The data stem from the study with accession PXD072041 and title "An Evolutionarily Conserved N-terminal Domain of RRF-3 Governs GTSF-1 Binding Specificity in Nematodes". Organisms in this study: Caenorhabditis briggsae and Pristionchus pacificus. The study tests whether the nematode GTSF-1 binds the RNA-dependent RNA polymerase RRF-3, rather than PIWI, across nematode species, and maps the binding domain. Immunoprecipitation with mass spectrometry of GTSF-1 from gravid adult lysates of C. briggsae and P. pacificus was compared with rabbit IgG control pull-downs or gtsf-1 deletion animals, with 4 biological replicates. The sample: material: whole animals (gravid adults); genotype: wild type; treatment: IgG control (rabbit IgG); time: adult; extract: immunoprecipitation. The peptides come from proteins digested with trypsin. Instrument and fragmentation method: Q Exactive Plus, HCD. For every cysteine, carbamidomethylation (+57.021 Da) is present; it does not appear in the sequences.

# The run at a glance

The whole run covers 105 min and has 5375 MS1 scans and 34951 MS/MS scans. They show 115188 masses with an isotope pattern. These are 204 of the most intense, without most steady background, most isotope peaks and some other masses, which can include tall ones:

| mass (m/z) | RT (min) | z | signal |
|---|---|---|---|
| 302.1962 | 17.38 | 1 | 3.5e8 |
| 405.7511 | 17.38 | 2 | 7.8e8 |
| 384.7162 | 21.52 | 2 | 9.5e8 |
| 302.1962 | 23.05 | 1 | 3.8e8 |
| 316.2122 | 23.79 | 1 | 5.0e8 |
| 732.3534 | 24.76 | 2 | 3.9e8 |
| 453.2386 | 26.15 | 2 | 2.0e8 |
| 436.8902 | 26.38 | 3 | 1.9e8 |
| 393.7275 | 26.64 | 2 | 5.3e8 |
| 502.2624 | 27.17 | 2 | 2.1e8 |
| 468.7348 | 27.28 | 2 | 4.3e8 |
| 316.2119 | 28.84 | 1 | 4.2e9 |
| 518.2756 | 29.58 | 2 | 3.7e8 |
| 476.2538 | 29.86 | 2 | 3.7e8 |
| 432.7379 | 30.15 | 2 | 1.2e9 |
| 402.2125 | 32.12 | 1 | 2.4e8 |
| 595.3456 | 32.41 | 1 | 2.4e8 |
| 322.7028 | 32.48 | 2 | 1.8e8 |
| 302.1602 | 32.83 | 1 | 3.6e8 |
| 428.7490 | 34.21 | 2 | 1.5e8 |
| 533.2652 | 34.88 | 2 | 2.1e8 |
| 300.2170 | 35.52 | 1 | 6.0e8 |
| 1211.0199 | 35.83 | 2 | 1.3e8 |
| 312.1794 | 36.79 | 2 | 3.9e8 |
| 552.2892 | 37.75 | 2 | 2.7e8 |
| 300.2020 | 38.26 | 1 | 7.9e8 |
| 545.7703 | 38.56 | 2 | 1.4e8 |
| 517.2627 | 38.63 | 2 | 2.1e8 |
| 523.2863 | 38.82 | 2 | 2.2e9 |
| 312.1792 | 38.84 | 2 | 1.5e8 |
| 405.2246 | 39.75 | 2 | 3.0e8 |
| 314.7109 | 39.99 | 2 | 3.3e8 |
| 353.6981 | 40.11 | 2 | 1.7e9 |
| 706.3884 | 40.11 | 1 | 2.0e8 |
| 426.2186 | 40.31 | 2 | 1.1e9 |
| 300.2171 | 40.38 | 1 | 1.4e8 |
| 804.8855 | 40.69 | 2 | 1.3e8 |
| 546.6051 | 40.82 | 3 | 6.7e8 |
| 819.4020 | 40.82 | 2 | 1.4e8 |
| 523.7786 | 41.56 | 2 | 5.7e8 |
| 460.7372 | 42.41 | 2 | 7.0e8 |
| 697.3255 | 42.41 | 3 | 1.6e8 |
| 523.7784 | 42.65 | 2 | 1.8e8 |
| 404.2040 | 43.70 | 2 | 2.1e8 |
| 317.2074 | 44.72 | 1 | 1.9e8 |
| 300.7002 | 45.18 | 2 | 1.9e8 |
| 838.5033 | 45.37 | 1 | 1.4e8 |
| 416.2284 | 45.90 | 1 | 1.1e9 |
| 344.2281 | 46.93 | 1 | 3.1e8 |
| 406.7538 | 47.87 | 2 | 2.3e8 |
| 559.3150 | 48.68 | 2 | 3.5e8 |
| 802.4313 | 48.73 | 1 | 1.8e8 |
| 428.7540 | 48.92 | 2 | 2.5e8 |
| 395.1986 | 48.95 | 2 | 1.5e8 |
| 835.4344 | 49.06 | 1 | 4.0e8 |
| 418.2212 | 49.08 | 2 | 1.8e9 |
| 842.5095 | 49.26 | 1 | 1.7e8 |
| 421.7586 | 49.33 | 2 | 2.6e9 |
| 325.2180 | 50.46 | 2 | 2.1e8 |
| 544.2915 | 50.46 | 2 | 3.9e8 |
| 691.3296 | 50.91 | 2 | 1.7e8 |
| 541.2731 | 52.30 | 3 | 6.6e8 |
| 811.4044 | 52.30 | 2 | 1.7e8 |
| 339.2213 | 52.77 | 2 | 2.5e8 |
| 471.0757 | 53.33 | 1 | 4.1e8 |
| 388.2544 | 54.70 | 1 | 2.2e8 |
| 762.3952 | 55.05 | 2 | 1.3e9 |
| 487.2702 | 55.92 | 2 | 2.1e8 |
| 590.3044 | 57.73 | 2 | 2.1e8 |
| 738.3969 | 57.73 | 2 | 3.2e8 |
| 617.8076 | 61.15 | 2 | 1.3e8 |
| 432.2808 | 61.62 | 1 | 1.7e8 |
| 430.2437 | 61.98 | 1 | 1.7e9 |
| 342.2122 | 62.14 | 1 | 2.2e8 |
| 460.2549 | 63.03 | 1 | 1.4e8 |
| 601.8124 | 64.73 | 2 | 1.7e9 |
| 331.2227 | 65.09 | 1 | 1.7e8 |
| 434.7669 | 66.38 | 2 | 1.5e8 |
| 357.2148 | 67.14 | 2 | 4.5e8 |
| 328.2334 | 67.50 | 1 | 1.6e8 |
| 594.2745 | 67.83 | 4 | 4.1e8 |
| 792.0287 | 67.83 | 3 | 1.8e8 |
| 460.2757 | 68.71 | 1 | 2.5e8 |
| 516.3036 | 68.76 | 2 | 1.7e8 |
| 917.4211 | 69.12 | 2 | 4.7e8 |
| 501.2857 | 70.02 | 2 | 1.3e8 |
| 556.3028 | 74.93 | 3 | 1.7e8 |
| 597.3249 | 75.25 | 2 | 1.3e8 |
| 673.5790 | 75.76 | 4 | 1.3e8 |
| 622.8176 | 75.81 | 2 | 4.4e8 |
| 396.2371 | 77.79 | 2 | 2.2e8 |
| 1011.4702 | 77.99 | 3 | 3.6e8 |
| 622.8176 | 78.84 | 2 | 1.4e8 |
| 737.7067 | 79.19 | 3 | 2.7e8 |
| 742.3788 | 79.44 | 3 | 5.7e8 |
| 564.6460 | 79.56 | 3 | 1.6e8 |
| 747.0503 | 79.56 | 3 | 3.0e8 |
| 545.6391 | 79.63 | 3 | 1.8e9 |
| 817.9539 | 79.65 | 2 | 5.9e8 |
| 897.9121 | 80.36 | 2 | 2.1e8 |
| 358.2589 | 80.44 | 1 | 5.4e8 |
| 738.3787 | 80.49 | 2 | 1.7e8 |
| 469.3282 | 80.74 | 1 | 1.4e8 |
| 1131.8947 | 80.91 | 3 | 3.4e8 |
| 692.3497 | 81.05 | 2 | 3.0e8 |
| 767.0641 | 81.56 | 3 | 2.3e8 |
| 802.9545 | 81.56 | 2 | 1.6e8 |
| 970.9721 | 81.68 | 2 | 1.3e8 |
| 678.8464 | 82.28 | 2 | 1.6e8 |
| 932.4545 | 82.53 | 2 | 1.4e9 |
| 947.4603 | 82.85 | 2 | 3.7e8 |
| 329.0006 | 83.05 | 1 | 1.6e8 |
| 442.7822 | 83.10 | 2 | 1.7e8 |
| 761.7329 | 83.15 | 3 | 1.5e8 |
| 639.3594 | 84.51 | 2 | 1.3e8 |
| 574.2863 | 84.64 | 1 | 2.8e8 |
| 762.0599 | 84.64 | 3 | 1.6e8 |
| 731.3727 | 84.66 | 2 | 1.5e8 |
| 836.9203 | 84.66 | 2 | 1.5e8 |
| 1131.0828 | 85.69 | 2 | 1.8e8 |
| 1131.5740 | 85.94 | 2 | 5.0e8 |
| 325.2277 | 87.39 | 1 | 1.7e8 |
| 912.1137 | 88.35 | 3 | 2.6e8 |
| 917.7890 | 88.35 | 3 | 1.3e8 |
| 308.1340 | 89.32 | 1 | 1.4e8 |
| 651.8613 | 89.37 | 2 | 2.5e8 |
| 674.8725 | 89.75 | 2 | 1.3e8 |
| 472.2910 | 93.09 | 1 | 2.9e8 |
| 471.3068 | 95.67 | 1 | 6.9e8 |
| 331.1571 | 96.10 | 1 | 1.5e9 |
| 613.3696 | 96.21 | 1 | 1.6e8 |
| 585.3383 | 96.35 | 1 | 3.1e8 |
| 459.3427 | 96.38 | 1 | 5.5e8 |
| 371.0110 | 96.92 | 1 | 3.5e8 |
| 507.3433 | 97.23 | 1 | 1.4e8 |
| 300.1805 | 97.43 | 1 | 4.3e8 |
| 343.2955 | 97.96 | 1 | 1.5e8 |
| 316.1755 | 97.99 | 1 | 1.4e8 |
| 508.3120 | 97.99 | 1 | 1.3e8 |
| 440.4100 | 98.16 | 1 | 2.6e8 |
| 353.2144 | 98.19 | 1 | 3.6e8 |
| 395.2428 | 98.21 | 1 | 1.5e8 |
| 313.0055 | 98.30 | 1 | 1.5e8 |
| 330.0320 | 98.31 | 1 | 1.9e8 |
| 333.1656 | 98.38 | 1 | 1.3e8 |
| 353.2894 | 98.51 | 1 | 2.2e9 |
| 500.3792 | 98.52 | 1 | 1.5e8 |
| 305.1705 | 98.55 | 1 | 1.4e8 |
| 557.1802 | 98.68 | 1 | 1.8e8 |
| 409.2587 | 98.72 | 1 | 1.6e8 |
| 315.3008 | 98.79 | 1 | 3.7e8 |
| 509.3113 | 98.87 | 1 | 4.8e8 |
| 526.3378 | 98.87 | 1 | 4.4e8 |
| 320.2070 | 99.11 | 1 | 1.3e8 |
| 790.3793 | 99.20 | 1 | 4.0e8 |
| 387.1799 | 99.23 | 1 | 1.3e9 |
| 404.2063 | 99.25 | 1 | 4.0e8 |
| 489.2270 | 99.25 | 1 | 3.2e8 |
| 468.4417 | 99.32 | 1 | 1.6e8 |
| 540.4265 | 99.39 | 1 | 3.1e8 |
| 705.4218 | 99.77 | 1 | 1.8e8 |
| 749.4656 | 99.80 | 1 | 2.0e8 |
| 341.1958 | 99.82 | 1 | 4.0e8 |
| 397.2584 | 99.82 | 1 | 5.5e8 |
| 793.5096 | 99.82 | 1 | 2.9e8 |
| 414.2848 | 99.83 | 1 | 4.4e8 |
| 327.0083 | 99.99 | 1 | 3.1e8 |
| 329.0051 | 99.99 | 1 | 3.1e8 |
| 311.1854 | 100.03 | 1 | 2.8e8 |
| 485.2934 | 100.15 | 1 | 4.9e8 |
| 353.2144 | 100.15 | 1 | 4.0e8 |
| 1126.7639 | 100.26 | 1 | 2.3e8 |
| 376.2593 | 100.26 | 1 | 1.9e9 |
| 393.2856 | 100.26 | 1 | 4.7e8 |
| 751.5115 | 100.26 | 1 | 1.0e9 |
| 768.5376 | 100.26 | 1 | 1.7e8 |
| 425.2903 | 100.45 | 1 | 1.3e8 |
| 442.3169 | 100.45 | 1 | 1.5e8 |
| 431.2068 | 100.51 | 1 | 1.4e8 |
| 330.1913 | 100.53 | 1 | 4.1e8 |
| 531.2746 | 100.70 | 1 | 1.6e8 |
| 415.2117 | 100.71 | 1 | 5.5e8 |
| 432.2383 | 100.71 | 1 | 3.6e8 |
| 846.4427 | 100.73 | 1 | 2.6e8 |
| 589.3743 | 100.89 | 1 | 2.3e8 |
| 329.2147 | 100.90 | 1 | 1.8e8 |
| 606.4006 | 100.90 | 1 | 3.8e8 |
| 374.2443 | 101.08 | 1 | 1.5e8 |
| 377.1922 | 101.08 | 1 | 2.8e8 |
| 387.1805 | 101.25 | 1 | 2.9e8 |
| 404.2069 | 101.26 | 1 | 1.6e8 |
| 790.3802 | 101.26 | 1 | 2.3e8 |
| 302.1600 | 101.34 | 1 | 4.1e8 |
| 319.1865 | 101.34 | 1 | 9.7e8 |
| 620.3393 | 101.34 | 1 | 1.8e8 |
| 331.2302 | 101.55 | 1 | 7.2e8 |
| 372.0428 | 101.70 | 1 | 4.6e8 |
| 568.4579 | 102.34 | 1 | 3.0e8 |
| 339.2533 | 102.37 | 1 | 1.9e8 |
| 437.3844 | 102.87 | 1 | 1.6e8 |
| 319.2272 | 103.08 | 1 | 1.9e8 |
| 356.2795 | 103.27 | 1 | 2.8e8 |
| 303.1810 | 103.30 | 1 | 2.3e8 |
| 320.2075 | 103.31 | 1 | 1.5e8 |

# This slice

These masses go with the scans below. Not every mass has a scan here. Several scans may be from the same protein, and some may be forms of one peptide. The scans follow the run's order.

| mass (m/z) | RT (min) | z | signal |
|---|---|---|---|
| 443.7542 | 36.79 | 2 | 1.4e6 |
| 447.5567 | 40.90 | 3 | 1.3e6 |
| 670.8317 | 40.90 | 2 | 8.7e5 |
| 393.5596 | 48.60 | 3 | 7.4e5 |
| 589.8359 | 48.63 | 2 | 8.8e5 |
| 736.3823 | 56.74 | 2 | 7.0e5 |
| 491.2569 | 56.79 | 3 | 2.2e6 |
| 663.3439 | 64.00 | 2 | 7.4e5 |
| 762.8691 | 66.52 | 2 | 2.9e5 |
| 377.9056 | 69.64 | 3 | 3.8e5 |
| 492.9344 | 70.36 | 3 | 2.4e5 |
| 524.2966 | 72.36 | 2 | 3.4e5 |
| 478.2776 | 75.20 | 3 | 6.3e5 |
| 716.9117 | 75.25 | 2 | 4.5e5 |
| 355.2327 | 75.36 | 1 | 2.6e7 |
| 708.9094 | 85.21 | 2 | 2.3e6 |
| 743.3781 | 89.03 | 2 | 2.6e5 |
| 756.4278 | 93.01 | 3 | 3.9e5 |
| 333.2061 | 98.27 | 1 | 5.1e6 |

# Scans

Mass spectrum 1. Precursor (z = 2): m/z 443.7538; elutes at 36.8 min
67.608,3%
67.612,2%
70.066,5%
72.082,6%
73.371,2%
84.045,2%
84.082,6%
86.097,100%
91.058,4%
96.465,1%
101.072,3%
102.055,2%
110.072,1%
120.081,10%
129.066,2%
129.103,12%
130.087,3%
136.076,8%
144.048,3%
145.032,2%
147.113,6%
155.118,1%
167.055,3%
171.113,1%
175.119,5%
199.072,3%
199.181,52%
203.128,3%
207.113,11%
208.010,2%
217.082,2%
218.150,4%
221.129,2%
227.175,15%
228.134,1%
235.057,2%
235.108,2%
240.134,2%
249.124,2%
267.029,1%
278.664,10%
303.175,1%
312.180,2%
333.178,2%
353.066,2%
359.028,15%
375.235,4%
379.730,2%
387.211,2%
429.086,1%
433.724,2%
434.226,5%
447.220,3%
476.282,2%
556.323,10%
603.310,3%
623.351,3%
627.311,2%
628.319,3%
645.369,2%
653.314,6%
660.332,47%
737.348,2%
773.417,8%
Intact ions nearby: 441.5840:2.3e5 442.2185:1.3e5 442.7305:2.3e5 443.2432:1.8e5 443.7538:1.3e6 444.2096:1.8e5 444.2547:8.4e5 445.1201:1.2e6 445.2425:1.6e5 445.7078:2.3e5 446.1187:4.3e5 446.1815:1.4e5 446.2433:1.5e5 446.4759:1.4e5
Possible peptides:
- LLGGVNDAK: 0.99
Ions assigned:
ion	m/z
y1	147.113
y2	218.150
y3	333.178
y4	447.220
y6	603.310
y7	660.332
y8	773.417
y8^2	387.211
b2	227.175
y1-H2O	129.103
y1-NH3	130.087
a2	199.181
internal LG	171.113
internal LGG	228.134
imm(V)	72.082
imm(K-NH3)	84.082
imm(L/I)	86.097

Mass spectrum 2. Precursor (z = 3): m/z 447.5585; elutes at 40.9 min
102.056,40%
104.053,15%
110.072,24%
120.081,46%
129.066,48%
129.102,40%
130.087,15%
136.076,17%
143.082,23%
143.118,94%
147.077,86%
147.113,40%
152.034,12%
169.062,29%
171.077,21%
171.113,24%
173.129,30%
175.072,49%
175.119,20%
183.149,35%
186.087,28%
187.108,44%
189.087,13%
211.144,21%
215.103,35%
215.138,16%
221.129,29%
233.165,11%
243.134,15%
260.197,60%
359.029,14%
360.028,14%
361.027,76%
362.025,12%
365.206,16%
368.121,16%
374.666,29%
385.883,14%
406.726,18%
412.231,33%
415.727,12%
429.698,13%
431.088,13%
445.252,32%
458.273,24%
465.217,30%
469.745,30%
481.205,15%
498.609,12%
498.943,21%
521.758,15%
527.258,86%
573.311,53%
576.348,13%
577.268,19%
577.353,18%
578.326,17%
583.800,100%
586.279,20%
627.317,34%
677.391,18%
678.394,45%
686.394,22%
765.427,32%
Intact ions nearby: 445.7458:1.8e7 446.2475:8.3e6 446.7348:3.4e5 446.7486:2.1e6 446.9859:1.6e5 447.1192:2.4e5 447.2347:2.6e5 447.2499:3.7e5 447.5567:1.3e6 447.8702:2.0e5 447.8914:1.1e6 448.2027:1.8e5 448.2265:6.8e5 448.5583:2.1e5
Possible peptides:
- SSLDDHIQGVNR: 0.99
Ions assigned:
ion	m/z
y1	175.119
y4	445.252
y5	573.311
y6	686.394
y7^2	412.231
y8^2	469.745
y9^2	527.258
y10^2	583.800
y11^2	627.317
b2	175.072
a2	147.077
internal DDH	368.121
internal LDDH	481.205
imm(H)	110.072

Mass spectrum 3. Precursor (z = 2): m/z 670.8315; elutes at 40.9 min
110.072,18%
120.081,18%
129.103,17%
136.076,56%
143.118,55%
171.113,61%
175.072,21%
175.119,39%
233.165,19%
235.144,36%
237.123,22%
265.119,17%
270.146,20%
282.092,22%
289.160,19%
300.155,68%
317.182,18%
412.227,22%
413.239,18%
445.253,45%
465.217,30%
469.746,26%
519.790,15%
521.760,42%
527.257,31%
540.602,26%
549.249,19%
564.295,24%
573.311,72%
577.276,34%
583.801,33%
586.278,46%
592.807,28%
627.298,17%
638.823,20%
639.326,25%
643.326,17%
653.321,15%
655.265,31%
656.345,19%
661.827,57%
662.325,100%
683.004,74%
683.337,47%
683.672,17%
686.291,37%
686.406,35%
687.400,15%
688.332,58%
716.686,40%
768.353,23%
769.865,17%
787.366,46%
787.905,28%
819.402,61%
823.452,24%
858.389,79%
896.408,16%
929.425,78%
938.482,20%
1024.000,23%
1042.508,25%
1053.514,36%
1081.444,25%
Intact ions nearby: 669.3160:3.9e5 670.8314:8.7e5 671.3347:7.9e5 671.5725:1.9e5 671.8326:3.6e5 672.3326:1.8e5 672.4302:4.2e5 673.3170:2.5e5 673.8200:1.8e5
Same neutral mass as scan 2, at another charge and at about the same time. Recurring here: scan 2's y1, y4, y5, y6, y7^2, y8^2, y9^2 and y10^2.
Possible peptides:
- SSLDDHIQGVNR: 0.99
Ions assigned:
ion	m/z
y1	175.119
y2	289.160
y4	445.253
y5	573.311
y6	686.406
y7	823.452
y7^2	412.227
y8	938.482
y8^2	469.746
y9	1053.514
y9^2	527.257
y10^2	583.801
b2	175.072
b6	655.265
b7	768.353
b8	896.408
b3-H2O	270.146
parent-H2O^2	661.827
parent-NH3^2	662.325
imm(H)	110.072

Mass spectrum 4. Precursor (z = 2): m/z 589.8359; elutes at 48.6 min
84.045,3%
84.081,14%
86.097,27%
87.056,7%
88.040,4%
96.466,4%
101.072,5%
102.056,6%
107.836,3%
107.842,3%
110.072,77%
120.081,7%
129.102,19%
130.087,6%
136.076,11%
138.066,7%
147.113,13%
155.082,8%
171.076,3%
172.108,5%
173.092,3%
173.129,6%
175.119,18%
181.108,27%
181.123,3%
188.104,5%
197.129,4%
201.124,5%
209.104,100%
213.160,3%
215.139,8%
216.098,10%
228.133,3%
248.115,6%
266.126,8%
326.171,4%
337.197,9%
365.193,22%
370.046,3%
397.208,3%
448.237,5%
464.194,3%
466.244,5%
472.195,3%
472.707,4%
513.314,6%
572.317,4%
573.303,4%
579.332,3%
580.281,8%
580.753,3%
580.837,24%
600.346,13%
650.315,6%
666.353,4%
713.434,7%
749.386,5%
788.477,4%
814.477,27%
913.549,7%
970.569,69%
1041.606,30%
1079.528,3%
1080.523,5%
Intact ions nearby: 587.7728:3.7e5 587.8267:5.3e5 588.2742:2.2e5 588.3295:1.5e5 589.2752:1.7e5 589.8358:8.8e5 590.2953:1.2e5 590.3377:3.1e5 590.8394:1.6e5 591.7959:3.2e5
Possible peptides:
- HAGVTLSPLQR: 0.99
Ions assigned:
ion	m/z
y1	175.119
y4	513.314
y5	600.346
y6	713.434
y7	814.477
y8	913.549
y9	970.569
y10	1041.606
b2	209.104
b3	266.126
b4	365.193
b5	466.244
b6	579.332
b7	666.353
b3-H2O	248.115
b5-H2O	448.237
a2	181.108
a4	337.197
parent-H2O^2	580.837
internal VT-CO	173.129
internal TL-H2O	197.129
internal VT	201.124
internal TL	215.139
internal AGV	228.133
imm(Q-NH3)	84.045
imm(L/I)	86.097
imm(Q)	101.072
imm(H)	110.072

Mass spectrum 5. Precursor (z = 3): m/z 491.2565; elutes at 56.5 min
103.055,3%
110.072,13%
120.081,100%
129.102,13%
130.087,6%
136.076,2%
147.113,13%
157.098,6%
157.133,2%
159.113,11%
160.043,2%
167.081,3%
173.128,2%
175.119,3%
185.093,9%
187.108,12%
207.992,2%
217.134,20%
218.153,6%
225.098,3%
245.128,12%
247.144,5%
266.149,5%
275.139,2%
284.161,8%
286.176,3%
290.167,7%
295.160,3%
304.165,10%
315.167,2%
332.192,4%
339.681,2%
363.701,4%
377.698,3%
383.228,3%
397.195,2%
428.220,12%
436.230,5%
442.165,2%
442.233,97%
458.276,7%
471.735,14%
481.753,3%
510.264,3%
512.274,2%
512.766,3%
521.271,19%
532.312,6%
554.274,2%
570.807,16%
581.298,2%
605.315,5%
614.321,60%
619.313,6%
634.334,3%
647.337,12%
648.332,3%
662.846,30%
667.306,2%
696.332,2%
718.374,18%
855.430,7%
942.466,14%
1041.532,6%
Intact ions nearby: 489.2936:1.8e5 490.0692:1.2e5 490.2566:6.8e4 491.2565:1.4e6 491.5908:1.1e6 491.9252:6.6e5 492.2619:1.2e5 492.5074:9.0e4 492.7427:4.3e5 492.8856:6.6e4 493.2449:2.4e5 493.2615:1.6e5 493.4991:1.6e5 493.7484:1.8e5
Possible peptides:
- FPSVVSHADSLNAK: 0.99
Ions assigned:
ion	m/z
y1	147.113
y2	218.153
y3	332.192
y5	532.312
y6	647.337
y7	718.374
y8	855.430
y8^2	428.220
y9	942.466
y9^2	471.735
y10	1041.532
y10^2	521.271
y11^2	570.807
y12^2	614.321
y13^2	662.846
y13^3	442.233
b2	245.128
b7^2	377.698
y1-H2O	129.102
y1-NH3	130.087
y3-NH3	315.167
y12-H2O^2	605.315
a2	217.134
a3	304.165
internal PS-CO	157.098
internal SV-CO	159.113
internal PS-H2O	167.081
internal PS	185.093
internal SV	187.108
internal SH	225.098
internal PSV-H2O	266.149
internal PSV	284.161
internal SVV	286.176
internal PSVV	383.228
imm(H)	110.072
imm(F)	120.081

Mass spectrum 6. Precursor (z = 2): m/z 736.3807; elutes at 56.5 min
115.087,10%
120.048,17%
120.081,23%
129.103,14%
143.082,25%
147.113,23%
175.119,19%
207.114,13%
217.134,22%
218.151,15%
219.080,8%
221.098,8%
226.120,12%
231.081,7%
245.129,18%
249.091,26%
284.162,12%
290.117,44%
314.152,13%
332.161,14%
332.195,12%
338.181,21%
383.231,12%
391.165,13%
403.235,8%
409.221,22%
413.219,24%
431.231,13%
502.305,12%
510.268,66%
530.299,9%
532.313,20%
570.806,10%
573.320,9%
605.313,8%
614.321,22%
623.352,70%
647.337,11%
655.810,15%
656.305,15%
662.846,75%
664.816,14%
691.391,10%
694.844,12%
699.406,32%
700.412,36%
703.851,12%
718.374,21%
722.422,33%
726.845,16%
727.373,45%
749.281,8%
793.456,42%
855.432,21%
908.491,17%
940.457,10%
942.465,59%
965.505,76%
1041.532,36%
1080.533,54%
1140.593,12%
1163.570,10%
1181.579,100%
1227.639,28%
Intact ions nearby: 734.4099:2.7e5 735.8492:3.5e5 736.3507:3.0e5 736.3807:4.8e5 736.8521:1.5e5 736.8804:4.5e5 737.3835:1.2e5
The same neutral mass as scan 5, at another charge and at about the same time. The peaks in common include scan 5's y6, y7, y8, y9, y10, y11^2, y12^2 and y13^2.
Possible peptides:
- FPSVVSHADSLNAK: 0.99
Ions assigned:
ion	m/z
y1	147.113
y2	218.151
y3	332.195
y5	532.313
y6	647.337
y7	718.374
y8	855.432
y9	942.465
y10	1041.532
y11	1140.593
y11^2	570.806
y12	1227.639
y12^2	614.321
y13^2	662.846
b2	245.129
b3	332.161
b4	431.231
b5	530.299
b8^2	413.219
b9	940.457
y1-H2O	129.103
y12-H2O^2	605.313
b3-H2O	314.152
a2	217.134
a4	403.235
a5	502.305
parent-H2O^2	727.373
internal PSV	284.162
internal PSVV	383.231
imm(F)	120.081

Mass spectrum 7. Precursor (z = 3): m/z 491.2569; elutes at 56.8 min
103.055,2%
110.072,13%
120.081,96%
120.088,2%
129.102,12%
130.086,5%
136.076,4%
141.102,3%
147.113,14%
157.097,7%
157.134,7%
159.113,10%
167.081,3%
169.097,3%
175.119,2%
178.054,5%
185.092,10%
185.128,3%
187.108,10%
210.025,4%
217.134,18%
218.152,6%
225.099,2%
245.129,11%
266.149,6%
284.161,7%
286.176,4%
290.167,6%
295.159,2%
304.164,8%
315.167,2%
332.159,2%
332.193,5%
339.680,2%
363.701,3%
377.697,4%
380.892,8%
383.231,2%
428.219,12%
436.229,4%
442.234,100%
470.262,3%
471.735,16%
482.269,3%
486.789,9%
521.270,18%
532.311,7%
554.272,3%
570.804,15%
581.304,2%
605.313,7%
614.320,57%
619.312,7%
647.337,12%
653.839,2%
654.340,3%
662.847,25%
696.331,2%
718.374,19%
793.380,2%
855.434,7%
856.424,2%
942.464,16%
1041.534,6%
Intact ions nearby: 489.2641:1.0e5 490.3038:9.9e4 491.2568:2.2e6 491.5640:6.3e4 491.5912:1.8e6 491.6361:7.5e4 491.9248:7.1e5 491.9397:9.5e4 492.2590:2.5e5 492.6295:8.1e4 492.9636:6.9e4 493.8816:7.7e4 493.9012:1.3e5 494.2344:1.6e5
Same precursor as scan 5 and at about the same time. Shared peaks include that scan's y9, y9^2, y10, y10^2, y11^2, y12^2, y13^2 and y13^3.
Possible peptides:
- FPSVVSHADSLNAK: 0.99
Ions assigned:
ion	m/z
y1	147.113
y2	218.152
y3	332.193
y5	532.311
y6	647.337
y7	718.374
y8	855.434
y8^2	428.219
y9	942.464
y9^2	471.735
y10	1041.534
y10^2	521.270
y11^2	570.804
y12^2	614.320
y13^2	662.847
y13^3	442.234
b2	245.129
b3	332.159
b7^2	377.697
y1-H2O	129.102
y1-NH3	130.086
y3-NH3	315.167
y12-H2O^2	605.313
y13-H2O^2	653.839
y13-NH3^2	654.340
a2	217.134
a3	304.164
internal PS-CO	157.097
internal SV-CO	159.113
internal PS-H2O	167.081
internal SV-H2O	169.097
internal PS	185.092
internal SV	187.108
internal SH	225.099
internal PSV-H2O	266.149
internal PSV	284.161
internal SVV	286.176
internal PSVV	383.231
internal PSVVS	470.262
imm(H)	110.072
imm(F)	120.081

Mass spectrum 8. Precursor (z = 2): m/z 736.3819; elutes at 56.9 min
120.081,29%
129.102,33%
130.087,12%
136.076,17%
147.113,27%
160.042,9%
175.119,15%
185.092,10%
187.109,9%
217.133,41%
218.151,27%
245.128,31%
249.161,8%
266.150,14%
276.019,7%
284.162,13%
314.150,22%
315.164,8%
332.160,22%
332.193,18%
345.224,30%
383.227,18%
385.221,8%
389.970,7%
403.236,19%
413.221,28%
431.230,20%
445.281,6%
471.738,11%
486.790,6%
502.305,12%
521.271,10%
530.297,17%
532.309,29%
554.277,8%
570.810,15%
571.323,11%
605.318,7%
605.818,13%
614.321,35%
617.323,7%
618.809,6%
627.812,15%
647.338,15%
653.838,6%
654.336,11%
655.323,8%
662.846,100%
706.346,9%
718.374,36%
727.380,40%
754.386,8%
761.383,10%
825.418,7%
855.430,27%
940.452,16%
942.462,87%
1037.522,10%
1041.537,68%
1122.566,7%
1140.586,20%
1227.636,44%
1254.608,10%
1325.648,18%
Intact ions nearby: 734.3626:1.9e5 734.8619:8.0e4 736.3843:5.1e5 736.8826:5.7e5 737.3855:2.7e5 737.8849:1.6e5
The same neutral mass as scan 7, at another charge and at about the same time. Recurring here: scan 7's y8, y9, y9^2, y10, y10^2, y11^2, y12^2 and y13^2.
Possible peptides:
- FPSVVSHADSLNAK: 0.99
Ions assigned:
ion	m/z
y1	147.113
y2	218.151
y3	332.193
y4	445.281
y5	532.309
y6	647.338
y7	718.374
y8	855.430
y9	942.462
y9^2	471.738
y10	1041.537
y10^2	521.271
y11^2	570.810
y12	1227.636
y12^2	614.321
y13^2	662.846
b2	245.128
b3	332.160
b4	431.230
b5	530.297
b6	617.323
b7	754.386
b8	825.418
b8^2	413.221
b9	940.452
b11	1140.586
b12	1254.608
b12^2	627.812
b13	1325.648
y1-H2O	129.102
y1-NH3	130.087
y3-NH3	315.164
y12-H2O^2	605.318
y12-NH3^2	605.818
y13-H2O^2	653.838
y13-NH3^2	654.336
b3-H2O	314.150
b11-H2O	1122.566
b12-H2O^2	618.809
a2	217.133
a4	403.236
a5	502.305
parent-H2O^2	727.380
internal PS	185.092
internal SV	187.109
internal PSV-H2O	266.150
internal PSV	284.162
internal PSVV	383.227
imm(F)	120.081

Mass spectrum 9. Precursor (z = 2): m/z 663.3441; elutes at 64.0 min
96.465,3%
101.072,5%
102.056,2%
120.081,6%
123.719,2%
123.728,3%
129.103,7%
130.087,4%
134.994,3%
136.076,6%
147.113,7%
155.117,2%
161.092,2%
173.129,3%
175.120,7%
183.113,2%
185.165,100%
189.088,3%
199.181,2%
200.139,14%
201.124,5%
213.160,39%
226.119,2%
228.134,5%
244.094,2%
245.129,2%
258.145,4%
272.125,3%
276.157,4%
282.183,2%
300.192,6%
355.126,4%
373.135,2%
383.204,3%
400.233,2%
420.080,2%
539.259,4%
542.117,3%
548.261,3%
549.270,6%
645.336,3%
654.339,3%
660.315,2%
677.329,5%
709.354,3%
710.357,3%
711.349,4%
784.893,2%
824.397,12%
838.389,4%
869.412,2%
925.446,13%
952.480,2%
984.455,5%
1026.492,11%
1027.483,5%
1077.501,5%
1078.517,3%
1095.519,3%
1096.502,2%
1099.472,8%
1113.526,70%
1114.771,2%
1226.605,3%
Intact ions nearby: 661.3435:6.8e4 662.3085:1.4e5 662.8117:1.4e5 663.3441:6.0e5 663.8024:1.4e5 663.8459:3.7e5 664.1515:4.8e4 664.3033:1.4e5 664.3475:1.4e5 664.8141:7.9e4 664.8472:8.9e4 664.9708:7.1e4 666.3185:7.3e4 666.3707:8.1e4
Possible peptides:
- VISTTFQCIEK: 0.99
Ions assigned:
ion	m/z
y1	147.113
y2	276.157
y4	549.270
y5	677.329
y6	824.397
y7	925.446
y8	1026.492
y9	1113.526
y10	1226.605
b2	213.160
b3	300.192
y1-H2O	129.103
y1-NH3	130.087
y2-H2O	258.145
y9-H2O	1095.519
y9-NH3	1096.502
y9-H2O^2	548.261
b3-H2O	282.183
a2	185.165
parent-H2O^2	654.339
internal ST-CO	161.092
internal IS-CO	173.129
internal IS-H2O	183.113
internal ST	189.088
internal IS	201.124
imm(Q)	101.072
imm(E)	102.056
imm(F)	120.081

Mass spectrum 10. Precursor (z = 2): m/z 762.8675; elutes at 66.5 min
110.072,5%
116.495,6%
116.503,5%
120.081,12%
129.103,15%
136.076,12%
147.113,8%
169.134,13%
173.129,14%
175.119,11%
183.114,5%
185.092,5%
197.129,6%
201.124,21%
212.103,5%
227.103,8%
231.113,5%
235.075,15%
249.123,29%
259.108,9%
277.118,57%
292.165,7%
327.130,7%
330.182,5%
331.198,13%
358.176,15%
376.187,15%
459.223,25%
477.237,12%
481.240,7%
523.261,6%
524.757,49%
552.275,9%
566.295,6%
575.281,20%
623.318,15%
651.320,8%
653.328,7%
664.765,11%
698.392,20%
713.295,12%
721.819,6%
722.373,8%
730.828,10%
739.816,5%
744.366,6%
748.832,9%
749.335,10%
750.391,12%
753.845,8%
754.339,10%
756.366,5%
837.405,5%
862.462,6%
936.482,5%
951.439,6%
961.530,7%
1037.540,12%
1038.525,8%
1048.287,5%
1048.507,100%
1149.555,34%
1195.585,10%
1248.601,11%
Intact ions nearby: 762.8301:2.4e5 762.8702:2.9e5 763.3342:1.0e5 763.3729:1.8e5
Possible peptides:
- EFVTPNDVAAGNYK: 0.90
Ions assigned:
ion	m/z
y1	147.113
y4	481.240
y5	552.275
y6	623.318
y8	837.405
y10	1048.507
y10^2	524.757
y11	1149.555
y11^2	575.281
b2	277.118
b3	376.187
b4	477.237
y1-H2O	129.103
y2-H2O	292.165
b2-H2O	259.108
b3-H2O	358.176
b4-H2O	459.223
a2	249.123
internal VT-CO	173.129
internal VT-H2O	183.114
internal VT	201.124
internal PN	212.103
internal PND	327.130
imm(F)	120.081
imm(Y)	136.076

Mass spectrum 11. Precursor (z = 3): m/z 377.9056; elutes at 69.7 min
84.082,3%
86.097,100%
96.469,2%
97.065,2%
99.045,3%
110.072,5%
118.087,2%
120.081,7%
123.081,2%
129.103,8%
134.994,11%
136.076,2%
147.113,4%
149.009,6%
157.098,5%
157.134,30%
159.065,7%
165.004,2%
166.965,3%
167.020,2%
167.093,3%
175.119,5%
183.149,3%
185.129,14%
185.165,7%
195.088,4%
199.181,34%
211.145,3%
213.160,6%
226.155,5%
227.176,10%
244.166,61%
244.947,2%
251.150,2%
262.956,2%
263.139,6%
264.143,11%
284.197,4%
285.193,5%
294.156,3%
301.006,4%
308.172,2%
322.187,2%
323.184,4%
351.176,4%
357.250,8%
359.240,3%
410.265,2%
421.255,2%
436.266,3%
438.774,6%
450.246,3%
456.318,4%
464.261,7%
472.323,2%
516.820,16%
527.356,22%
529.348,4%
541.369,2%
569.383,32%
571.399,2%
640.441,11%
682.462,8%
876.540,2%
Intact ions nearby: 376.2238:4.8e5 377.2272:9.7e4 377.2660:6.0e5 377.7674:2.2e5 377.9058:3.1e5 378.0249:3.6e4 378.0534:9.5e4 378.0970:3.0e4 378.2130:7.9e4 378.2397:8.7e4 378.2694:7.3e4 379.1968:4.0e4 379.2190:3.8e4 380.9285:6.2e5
Possible peptides:
- VGVGHLPLAIR: 0.99
Ions assigned:
ion	m/z
y1	175.119
y3	359.240
y4	472.323
y5	569.383
y5^2	285.193
y6	682.462
y7^2	410.265
y8	876.540
y8^2	438.774
y10^2	516.820
b2	157.098
b5	450.246
a2	129.103
internal VGH	294.156
internal GHL	308.172
internal GVGH	351.176
imm(L/I)	86.097
imm(H)	110.072

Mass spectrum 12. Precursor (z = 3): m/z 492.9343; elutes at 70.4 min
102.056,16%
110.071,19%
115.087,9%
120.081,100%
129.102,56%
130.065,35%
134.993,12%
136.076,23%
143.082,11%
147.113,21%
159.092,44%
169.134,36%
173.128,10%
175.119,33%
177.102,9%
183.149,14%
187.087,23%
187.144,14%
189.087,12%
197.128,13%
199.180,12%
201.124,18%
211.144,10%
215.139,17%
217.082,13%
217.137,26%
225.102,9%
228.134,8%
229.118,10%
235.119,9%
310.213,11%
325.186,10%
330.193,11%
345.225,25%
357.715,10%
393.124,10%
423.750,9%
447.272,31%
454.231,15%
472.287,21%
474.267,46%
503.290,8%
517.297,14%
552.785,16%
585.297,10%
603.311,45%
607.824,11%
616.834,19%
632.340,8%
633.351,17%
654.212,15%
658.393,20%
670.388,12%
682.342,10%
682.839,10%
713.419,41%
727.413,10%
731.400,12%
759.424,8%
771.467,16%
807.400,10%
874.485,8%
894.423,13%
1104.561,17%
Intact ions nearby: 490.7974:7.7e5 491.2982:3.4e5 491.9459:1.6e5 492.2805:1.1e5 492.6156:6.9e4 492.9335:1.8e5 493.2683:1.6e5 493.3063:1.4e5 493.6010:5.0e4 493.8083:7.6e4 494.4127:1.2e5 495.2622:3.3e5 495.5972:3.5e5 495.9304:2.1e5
Possible peptides:
- LMKPISGFEEAVR: 0.99
Ions assigned:
ion	m/z
y1	175.119
y3	345.225
y4	474.267
y5	603.311
y7	807.400
y8	894.423
y10	1104.561
y10^2	552.785
y11^2	616.834
b6	670.388
b7	727.413
b8	874.485
y5-H2O	585.297
y11-H2O^2	607.824
a2	217.137
imm(E)	102.056
imm(F)	120.081

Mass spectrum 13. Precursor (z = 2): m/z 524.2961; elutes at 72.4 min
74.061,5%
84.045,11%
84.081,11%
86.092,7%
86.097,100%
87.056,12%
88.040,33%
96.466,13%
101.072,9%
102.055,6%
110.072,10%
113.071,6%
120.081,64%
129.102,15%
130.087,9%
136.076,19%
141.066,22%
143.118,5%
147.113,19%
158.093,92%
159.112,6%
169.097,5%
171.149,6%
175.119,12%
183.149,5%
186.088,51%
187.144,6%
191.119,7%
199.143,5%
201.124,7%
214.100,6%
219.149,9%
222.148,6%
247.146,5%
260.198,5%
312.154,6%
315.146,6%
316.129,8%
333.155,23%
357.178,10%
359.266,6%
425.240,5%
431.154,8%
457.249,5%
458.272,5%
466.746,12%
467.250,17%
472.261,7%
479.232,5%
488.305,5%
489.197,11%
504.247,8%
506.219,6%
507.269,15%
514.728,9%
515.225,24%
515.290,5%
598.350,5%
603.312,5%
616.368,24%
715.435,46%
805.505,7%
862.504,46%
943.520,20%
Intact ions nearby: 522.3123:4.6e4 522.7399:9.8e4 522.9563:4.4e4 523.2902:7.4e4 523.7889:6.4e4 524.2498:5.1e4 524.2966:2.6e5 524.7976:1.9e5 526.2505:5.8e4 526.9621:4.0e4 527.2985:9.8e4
Possible peptides:
- NAFVQEVLK: 0.99
Ions assigned:
ion	m/z
y1	147.113
y2	260.198
y3	359.266
y4	488.305
y5	616.368
y6	715.435
y7	862.504
b2	186.088
b3	333.155
y1-H2O	129.102
y1-NH3	130.087
y8-H2O^2	458.272
b3-H2O	315.146
b3-NH3	316.129
a1	87.056
a2	158.093
parent-H2O^2	515.290
internal FV-CO	219.149
internal FV	247.146
internal VQE	357.178
internal FVQE	504.247
imm(E-H2O)	84.045
imm(K-NH3)	84.081
imm(L/I)	86.097
imm(Q)	101.072
imm(E)	102.055
imm(F)	120.081

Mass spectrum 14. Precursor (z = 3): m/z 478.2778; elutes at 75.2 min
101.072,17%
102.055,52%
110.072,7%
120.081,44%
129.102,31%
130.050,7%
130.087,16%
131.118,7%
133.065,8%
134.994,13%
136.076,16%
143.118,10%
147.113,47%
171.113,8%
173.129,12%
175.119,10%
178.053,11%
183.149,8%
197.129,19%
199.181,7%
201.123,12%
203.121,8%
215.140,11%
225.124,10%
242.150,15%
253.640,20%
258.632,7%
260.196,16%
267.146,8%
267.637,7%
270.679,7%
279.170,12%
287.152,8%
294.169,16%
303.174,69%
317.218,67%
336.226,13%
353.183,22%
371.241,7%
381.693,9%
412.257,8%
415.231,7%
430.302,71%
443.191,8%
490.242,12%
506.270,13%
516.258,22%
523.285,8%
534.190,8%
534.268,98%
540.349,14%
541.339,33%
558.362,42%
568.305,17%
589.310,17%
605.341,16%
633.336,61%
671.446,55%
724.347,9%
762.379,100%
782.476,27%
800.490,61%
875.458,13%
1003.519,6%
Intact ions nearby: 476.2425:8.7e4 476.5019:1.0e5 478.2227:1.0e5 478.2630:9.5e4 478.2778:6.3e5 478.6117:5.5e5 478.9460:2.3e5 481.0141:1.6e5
Possible peptides:
- FRETVELQIGLK: 0.99
Ions assigned:
ion	m/z
y1	147.113
y2	260.196
y3	317.218
y4	430.302
y5	558.362
y6	671.446
y6^2	336.226
y7	800.490
b4	534.268
b4^2	267.637
b5	633.336
b6	762.379
b6^2	381.693
b7	875.458
b8	1003.519
y1-H2O	129.102
y1-NH3	130.087
y5-NH3	541.339
y7-H2O	782.476
b2-NH3	287.152
b4-H2O	516.258
b4-H2O^2	258.632
a4	506.270
a5	605.341
internal IG-CO	143.118
internal IG	171.113
internal TV-CO	173.129
internal TV	201.123
internal LQ	242.150
internal LQIG	412.257
imm(Q)	101.072
imm(E)	102.055
imm(F)	120.081

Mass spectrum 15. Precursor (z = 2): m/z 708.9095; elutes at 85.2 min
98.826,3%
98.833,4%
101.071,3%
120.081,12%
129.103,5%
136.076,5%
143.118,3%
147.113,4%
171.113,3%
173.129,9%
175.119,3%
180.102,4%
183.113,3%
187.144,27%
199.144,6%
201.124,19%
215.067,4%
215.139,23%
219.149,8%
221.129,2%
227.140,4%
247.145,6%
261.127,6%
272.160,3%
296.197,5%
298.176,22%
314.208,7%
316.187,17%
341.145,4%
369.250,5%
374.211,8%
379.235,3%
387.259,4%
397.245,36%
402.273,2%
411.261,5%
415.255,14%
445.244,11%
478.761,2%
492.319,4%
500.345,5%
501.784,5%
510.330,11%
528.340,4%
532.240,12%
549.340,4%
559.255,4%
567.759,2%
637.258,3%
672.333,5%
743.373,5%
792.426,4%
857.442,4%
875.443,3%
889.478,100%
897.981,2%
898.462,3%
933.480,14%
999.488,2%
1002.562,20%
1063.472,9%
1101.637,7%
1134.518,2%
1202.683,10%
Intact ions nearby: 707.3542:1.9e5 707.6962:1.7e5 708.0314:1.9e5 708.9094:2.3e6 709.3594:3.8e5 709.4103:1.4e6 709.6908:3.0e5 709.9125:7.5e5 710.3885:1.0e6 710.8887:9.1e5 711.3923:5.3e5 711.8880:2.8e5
Possible peptides:
- TLTVLPGADFALAK: 0.99
Ions assigned:
ion	m/z
y1	147.113
y4	402.273
y5	549.340
y8	792.426
y9	889.478
y9^2	445.244
y10	1002.562
y10^2	501.784
y11	1101.637
y12	1202.683
b2	215.139
b3	316.187
b4	415.255
b5	528.340
y1-H2O	129.103
y2-NH3	201.124
y3-NH3	314.208
b3-H2O	298.176
b4-H2O	397.245
b5-H2O	510.330
a2	187.144
a4	387.259
a5	500.345
internal PGAD	341.145
internal TVLP	411.261
internal PGADFA	559.255
imm(F)	120.081

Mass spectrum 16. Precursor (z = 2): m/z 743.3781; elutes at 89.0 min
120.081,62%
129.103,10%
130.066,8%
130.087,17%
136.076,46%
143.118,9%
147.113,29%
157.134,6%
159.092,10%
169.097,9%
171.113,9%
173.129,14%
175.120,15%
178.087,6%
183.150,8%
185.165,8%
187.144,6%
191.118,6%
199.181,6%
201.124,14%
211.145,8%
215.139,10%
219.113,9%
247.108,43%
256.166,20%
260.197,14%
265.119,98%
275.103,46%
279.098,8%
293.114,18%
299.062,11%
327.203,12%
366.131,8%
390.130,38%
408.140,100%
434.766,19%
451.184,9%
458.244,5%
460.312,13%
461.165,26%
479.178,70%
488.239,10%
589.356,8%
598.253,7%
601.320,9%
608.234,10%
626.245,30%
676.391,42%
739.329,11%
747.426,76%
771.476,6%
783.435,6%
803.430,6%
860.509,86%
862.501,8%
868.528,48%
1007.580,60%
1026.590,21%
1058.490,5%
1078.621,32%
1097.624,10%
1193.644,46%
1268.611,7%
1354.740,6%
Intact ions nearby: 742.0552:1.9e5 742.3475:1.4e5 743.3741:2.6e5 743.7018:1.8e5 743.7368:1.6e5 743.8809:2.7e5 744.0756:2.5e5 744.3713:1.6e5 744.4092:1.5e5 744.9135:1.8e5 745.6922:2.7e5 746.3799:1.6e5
Possible peptides:
- [+42.0106]-SYDAFIASESLIK: 0.40
- [+42.0106]-SYDAFLASESLIK: 0.40
Mass alone cannot separate the I and L versions.
Ions assigned for the leading candidate:
ion	m/z
y1	147.113
y2	260.197
y4	460.312
y5	589.356
y6	676.391
y7	747.426
y8	860.509
y9	1007.580
y10	1078.621
y11	1193.644
b2	293.114
b3	408.140
b4	479.178
b5	626.245
b6	739.329
y1-H2O	129.103
y1-NH3	130.087
b2-H2O	275.103
b3-H2O	390.130
b4-H2O	461.165
b5-H2O	608.234
a2	265.119
a4	451.184
a5	598.253
internal SL-CO	173.129
internal AF-CO	191.118
internal SL	201.124
internal AF	219.113
internal YD	279.098
imm(F)	120.081
imm(Y)	136.076

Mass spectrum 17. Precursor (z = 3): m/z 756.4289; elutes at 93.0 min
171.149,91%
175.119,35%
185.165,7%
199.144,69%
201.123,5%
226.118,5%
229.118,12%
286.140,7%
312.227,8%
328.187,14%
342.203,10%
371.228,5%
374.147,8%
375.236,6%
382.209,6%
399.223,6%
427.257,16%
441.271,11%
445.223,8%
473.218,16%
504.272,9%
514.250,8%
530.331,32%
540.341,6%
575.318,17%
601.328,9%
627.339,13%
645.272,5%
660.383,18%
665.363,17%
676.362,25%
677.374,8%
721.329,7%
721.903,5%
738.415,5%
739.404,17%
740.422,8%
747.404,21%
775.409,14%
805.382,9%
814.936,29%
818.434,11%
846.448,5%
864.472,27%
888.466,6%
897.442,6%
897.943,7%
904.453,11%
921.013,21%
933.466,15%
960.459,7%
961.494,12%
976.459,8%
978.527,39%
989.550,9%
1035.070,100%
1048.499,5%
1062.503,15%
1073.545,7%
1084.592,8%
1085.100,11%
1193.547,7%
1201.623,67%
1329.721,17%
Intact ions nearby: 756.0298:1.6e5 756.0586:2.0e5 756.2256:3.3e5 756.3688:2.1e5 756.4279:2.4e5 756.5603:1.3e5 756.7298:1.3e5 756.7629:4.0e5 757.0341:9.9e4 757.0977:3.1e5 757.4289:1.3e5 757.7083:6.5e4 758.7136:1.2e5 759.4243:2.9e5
Possible peptides:
- VVLDLVDAIKPDTIDWSLVR: 0.99
Ions assigned:
ion	m/z
y1	175.119
y5	660.383
y6	775.409
y8	989.550
y10	1201.623
y11	1329.721
y11^2	665.363
y12^2	721.903
y14^2	814.936
y15^2	864.472
y16^2	921.013
y17^2	978.527
y18^2	1035.070
b2	199.144
b3	312.227
b4	427.257
b5	540.341
b14-NH3^2	738.415
a2	171.149
internal SL	201.123
internal LD	229.118
internal VDA	286.140
internal VLD	328.187
internal LDL	342.203
internal LVDA	399.223
internal VLDL	441.271

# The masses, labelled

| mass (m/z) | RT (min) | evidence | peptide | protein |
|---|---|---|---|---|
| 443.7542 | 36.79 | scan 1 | LLGGVNDAK | Eukaryotic translation initiation factor 3 subunit K (A0A8R1Y8K4) |
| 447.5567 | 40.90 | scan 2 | SSLDDHIQGVNR | Eukaryotic translation initiation factor 3 subunit K (A0A8R1Y8K4) |
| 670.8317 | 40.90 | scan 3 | SSLDDHIQGVNR | Eukaryotic translation initiation factor 3 subunit K (A0A8R1Y8K4) |
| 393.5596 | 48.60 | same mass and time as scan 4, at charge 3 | HAGVTLSPLQR | Plst-1 (A0A2A6BI66) |
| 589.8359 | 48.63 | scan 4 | HAGVTLSPLQR | Plst-1 (A0A2A6BI66) |
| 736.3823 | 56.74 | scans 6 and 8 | FPSVVSHADSLNAK | Large ribosomal subunit protein uL1 (A0A2A6BKY6) |
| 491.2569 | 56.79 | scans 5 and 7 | FPSVVSHADSLNAK | Large ribosomal subunit protein uL1 (A0A2A6BKY6) |
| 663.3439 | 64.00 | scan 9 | VISTTFQCIEK | Eukaryotic translation initiation factor 3 subunit K (A0A8R1Y8K4) |
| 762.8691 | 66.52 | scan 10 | EFVTPNDVAAGNYK | Plst-1 (A0A2A6BI66) |
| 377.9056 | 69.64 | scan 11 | VGVGHLPLAIR | Eukaryotic translation initiation factor 3 subunit K (A0A8R1Y8K4) |
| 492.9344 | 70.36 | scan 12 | LMKPISGFEEAVR | Eukaryotic translation initiation factor 3 subunit K (A0A8R1Y8K4) |
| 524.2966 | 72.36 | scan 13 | NAFVQEVLK | Eukaryotic translation initiation factor 3 subunit K (A0A8R1Y8K4) |
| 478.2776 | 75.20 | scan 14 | FRETVELQIGLK | Large ribosomal subunit protein uL1 (A0A2A6BKY6) |
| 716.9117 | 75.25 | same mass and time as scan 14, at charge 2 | FRETVELQIGLK | Large ribosomal subunit protein uL1 (A0A2A6BKY6) |
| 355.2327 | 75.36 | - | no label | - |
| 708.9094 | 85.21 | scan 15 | TLTVLPGADFALAK | Eukaryotic translation initiation factor 3 subunit K (A0A8R1Y8K4) |
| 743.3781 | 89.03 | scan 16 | [+42.0106]-SYDAFIASESLIK (only a guess) | Large ribosomal subunit protein uL1 (A0A2A6BKY6), if the peptide is right |
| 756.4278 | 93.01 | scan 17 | VVLDLVDAIKPDTIDWSLVR | Plst-1 (A0A2A6BI66) |
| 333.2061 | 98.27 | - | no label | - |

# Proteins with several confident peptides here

- Scans 1, 2, 3, 9, 11, 12, 13 and 15: 7 peptides of Eukaryotic translation initiation factor 3 subunit K (WBGene00092209, A0A8R1Y8K4, Pristionchus pacificus). These scans cover residues 589-597, 1916-1926, 2013-2024, 2077-2090, 2144-2156, 2162-2172 and 2178-2186 of its 2242 residues.
- Scans 4, 10 and 17: 3 peptides of Plst-1 (WBGene00117179, A0A2A6BI66, Pristionchus pacificus). These scans cover residues 301-311, 332-345 and 537-556 of its 619 residues.
- Scans 5, 6, 7, 8 and 14: 2 peptides of Large ribosomal subunit protein uL1 (WBGene00096297, A0A2A6BKY6, Pristionchus pacificus). These scans cover residues 46-57 and 152-165 of its 658 residues. Scan 16 may belong here too.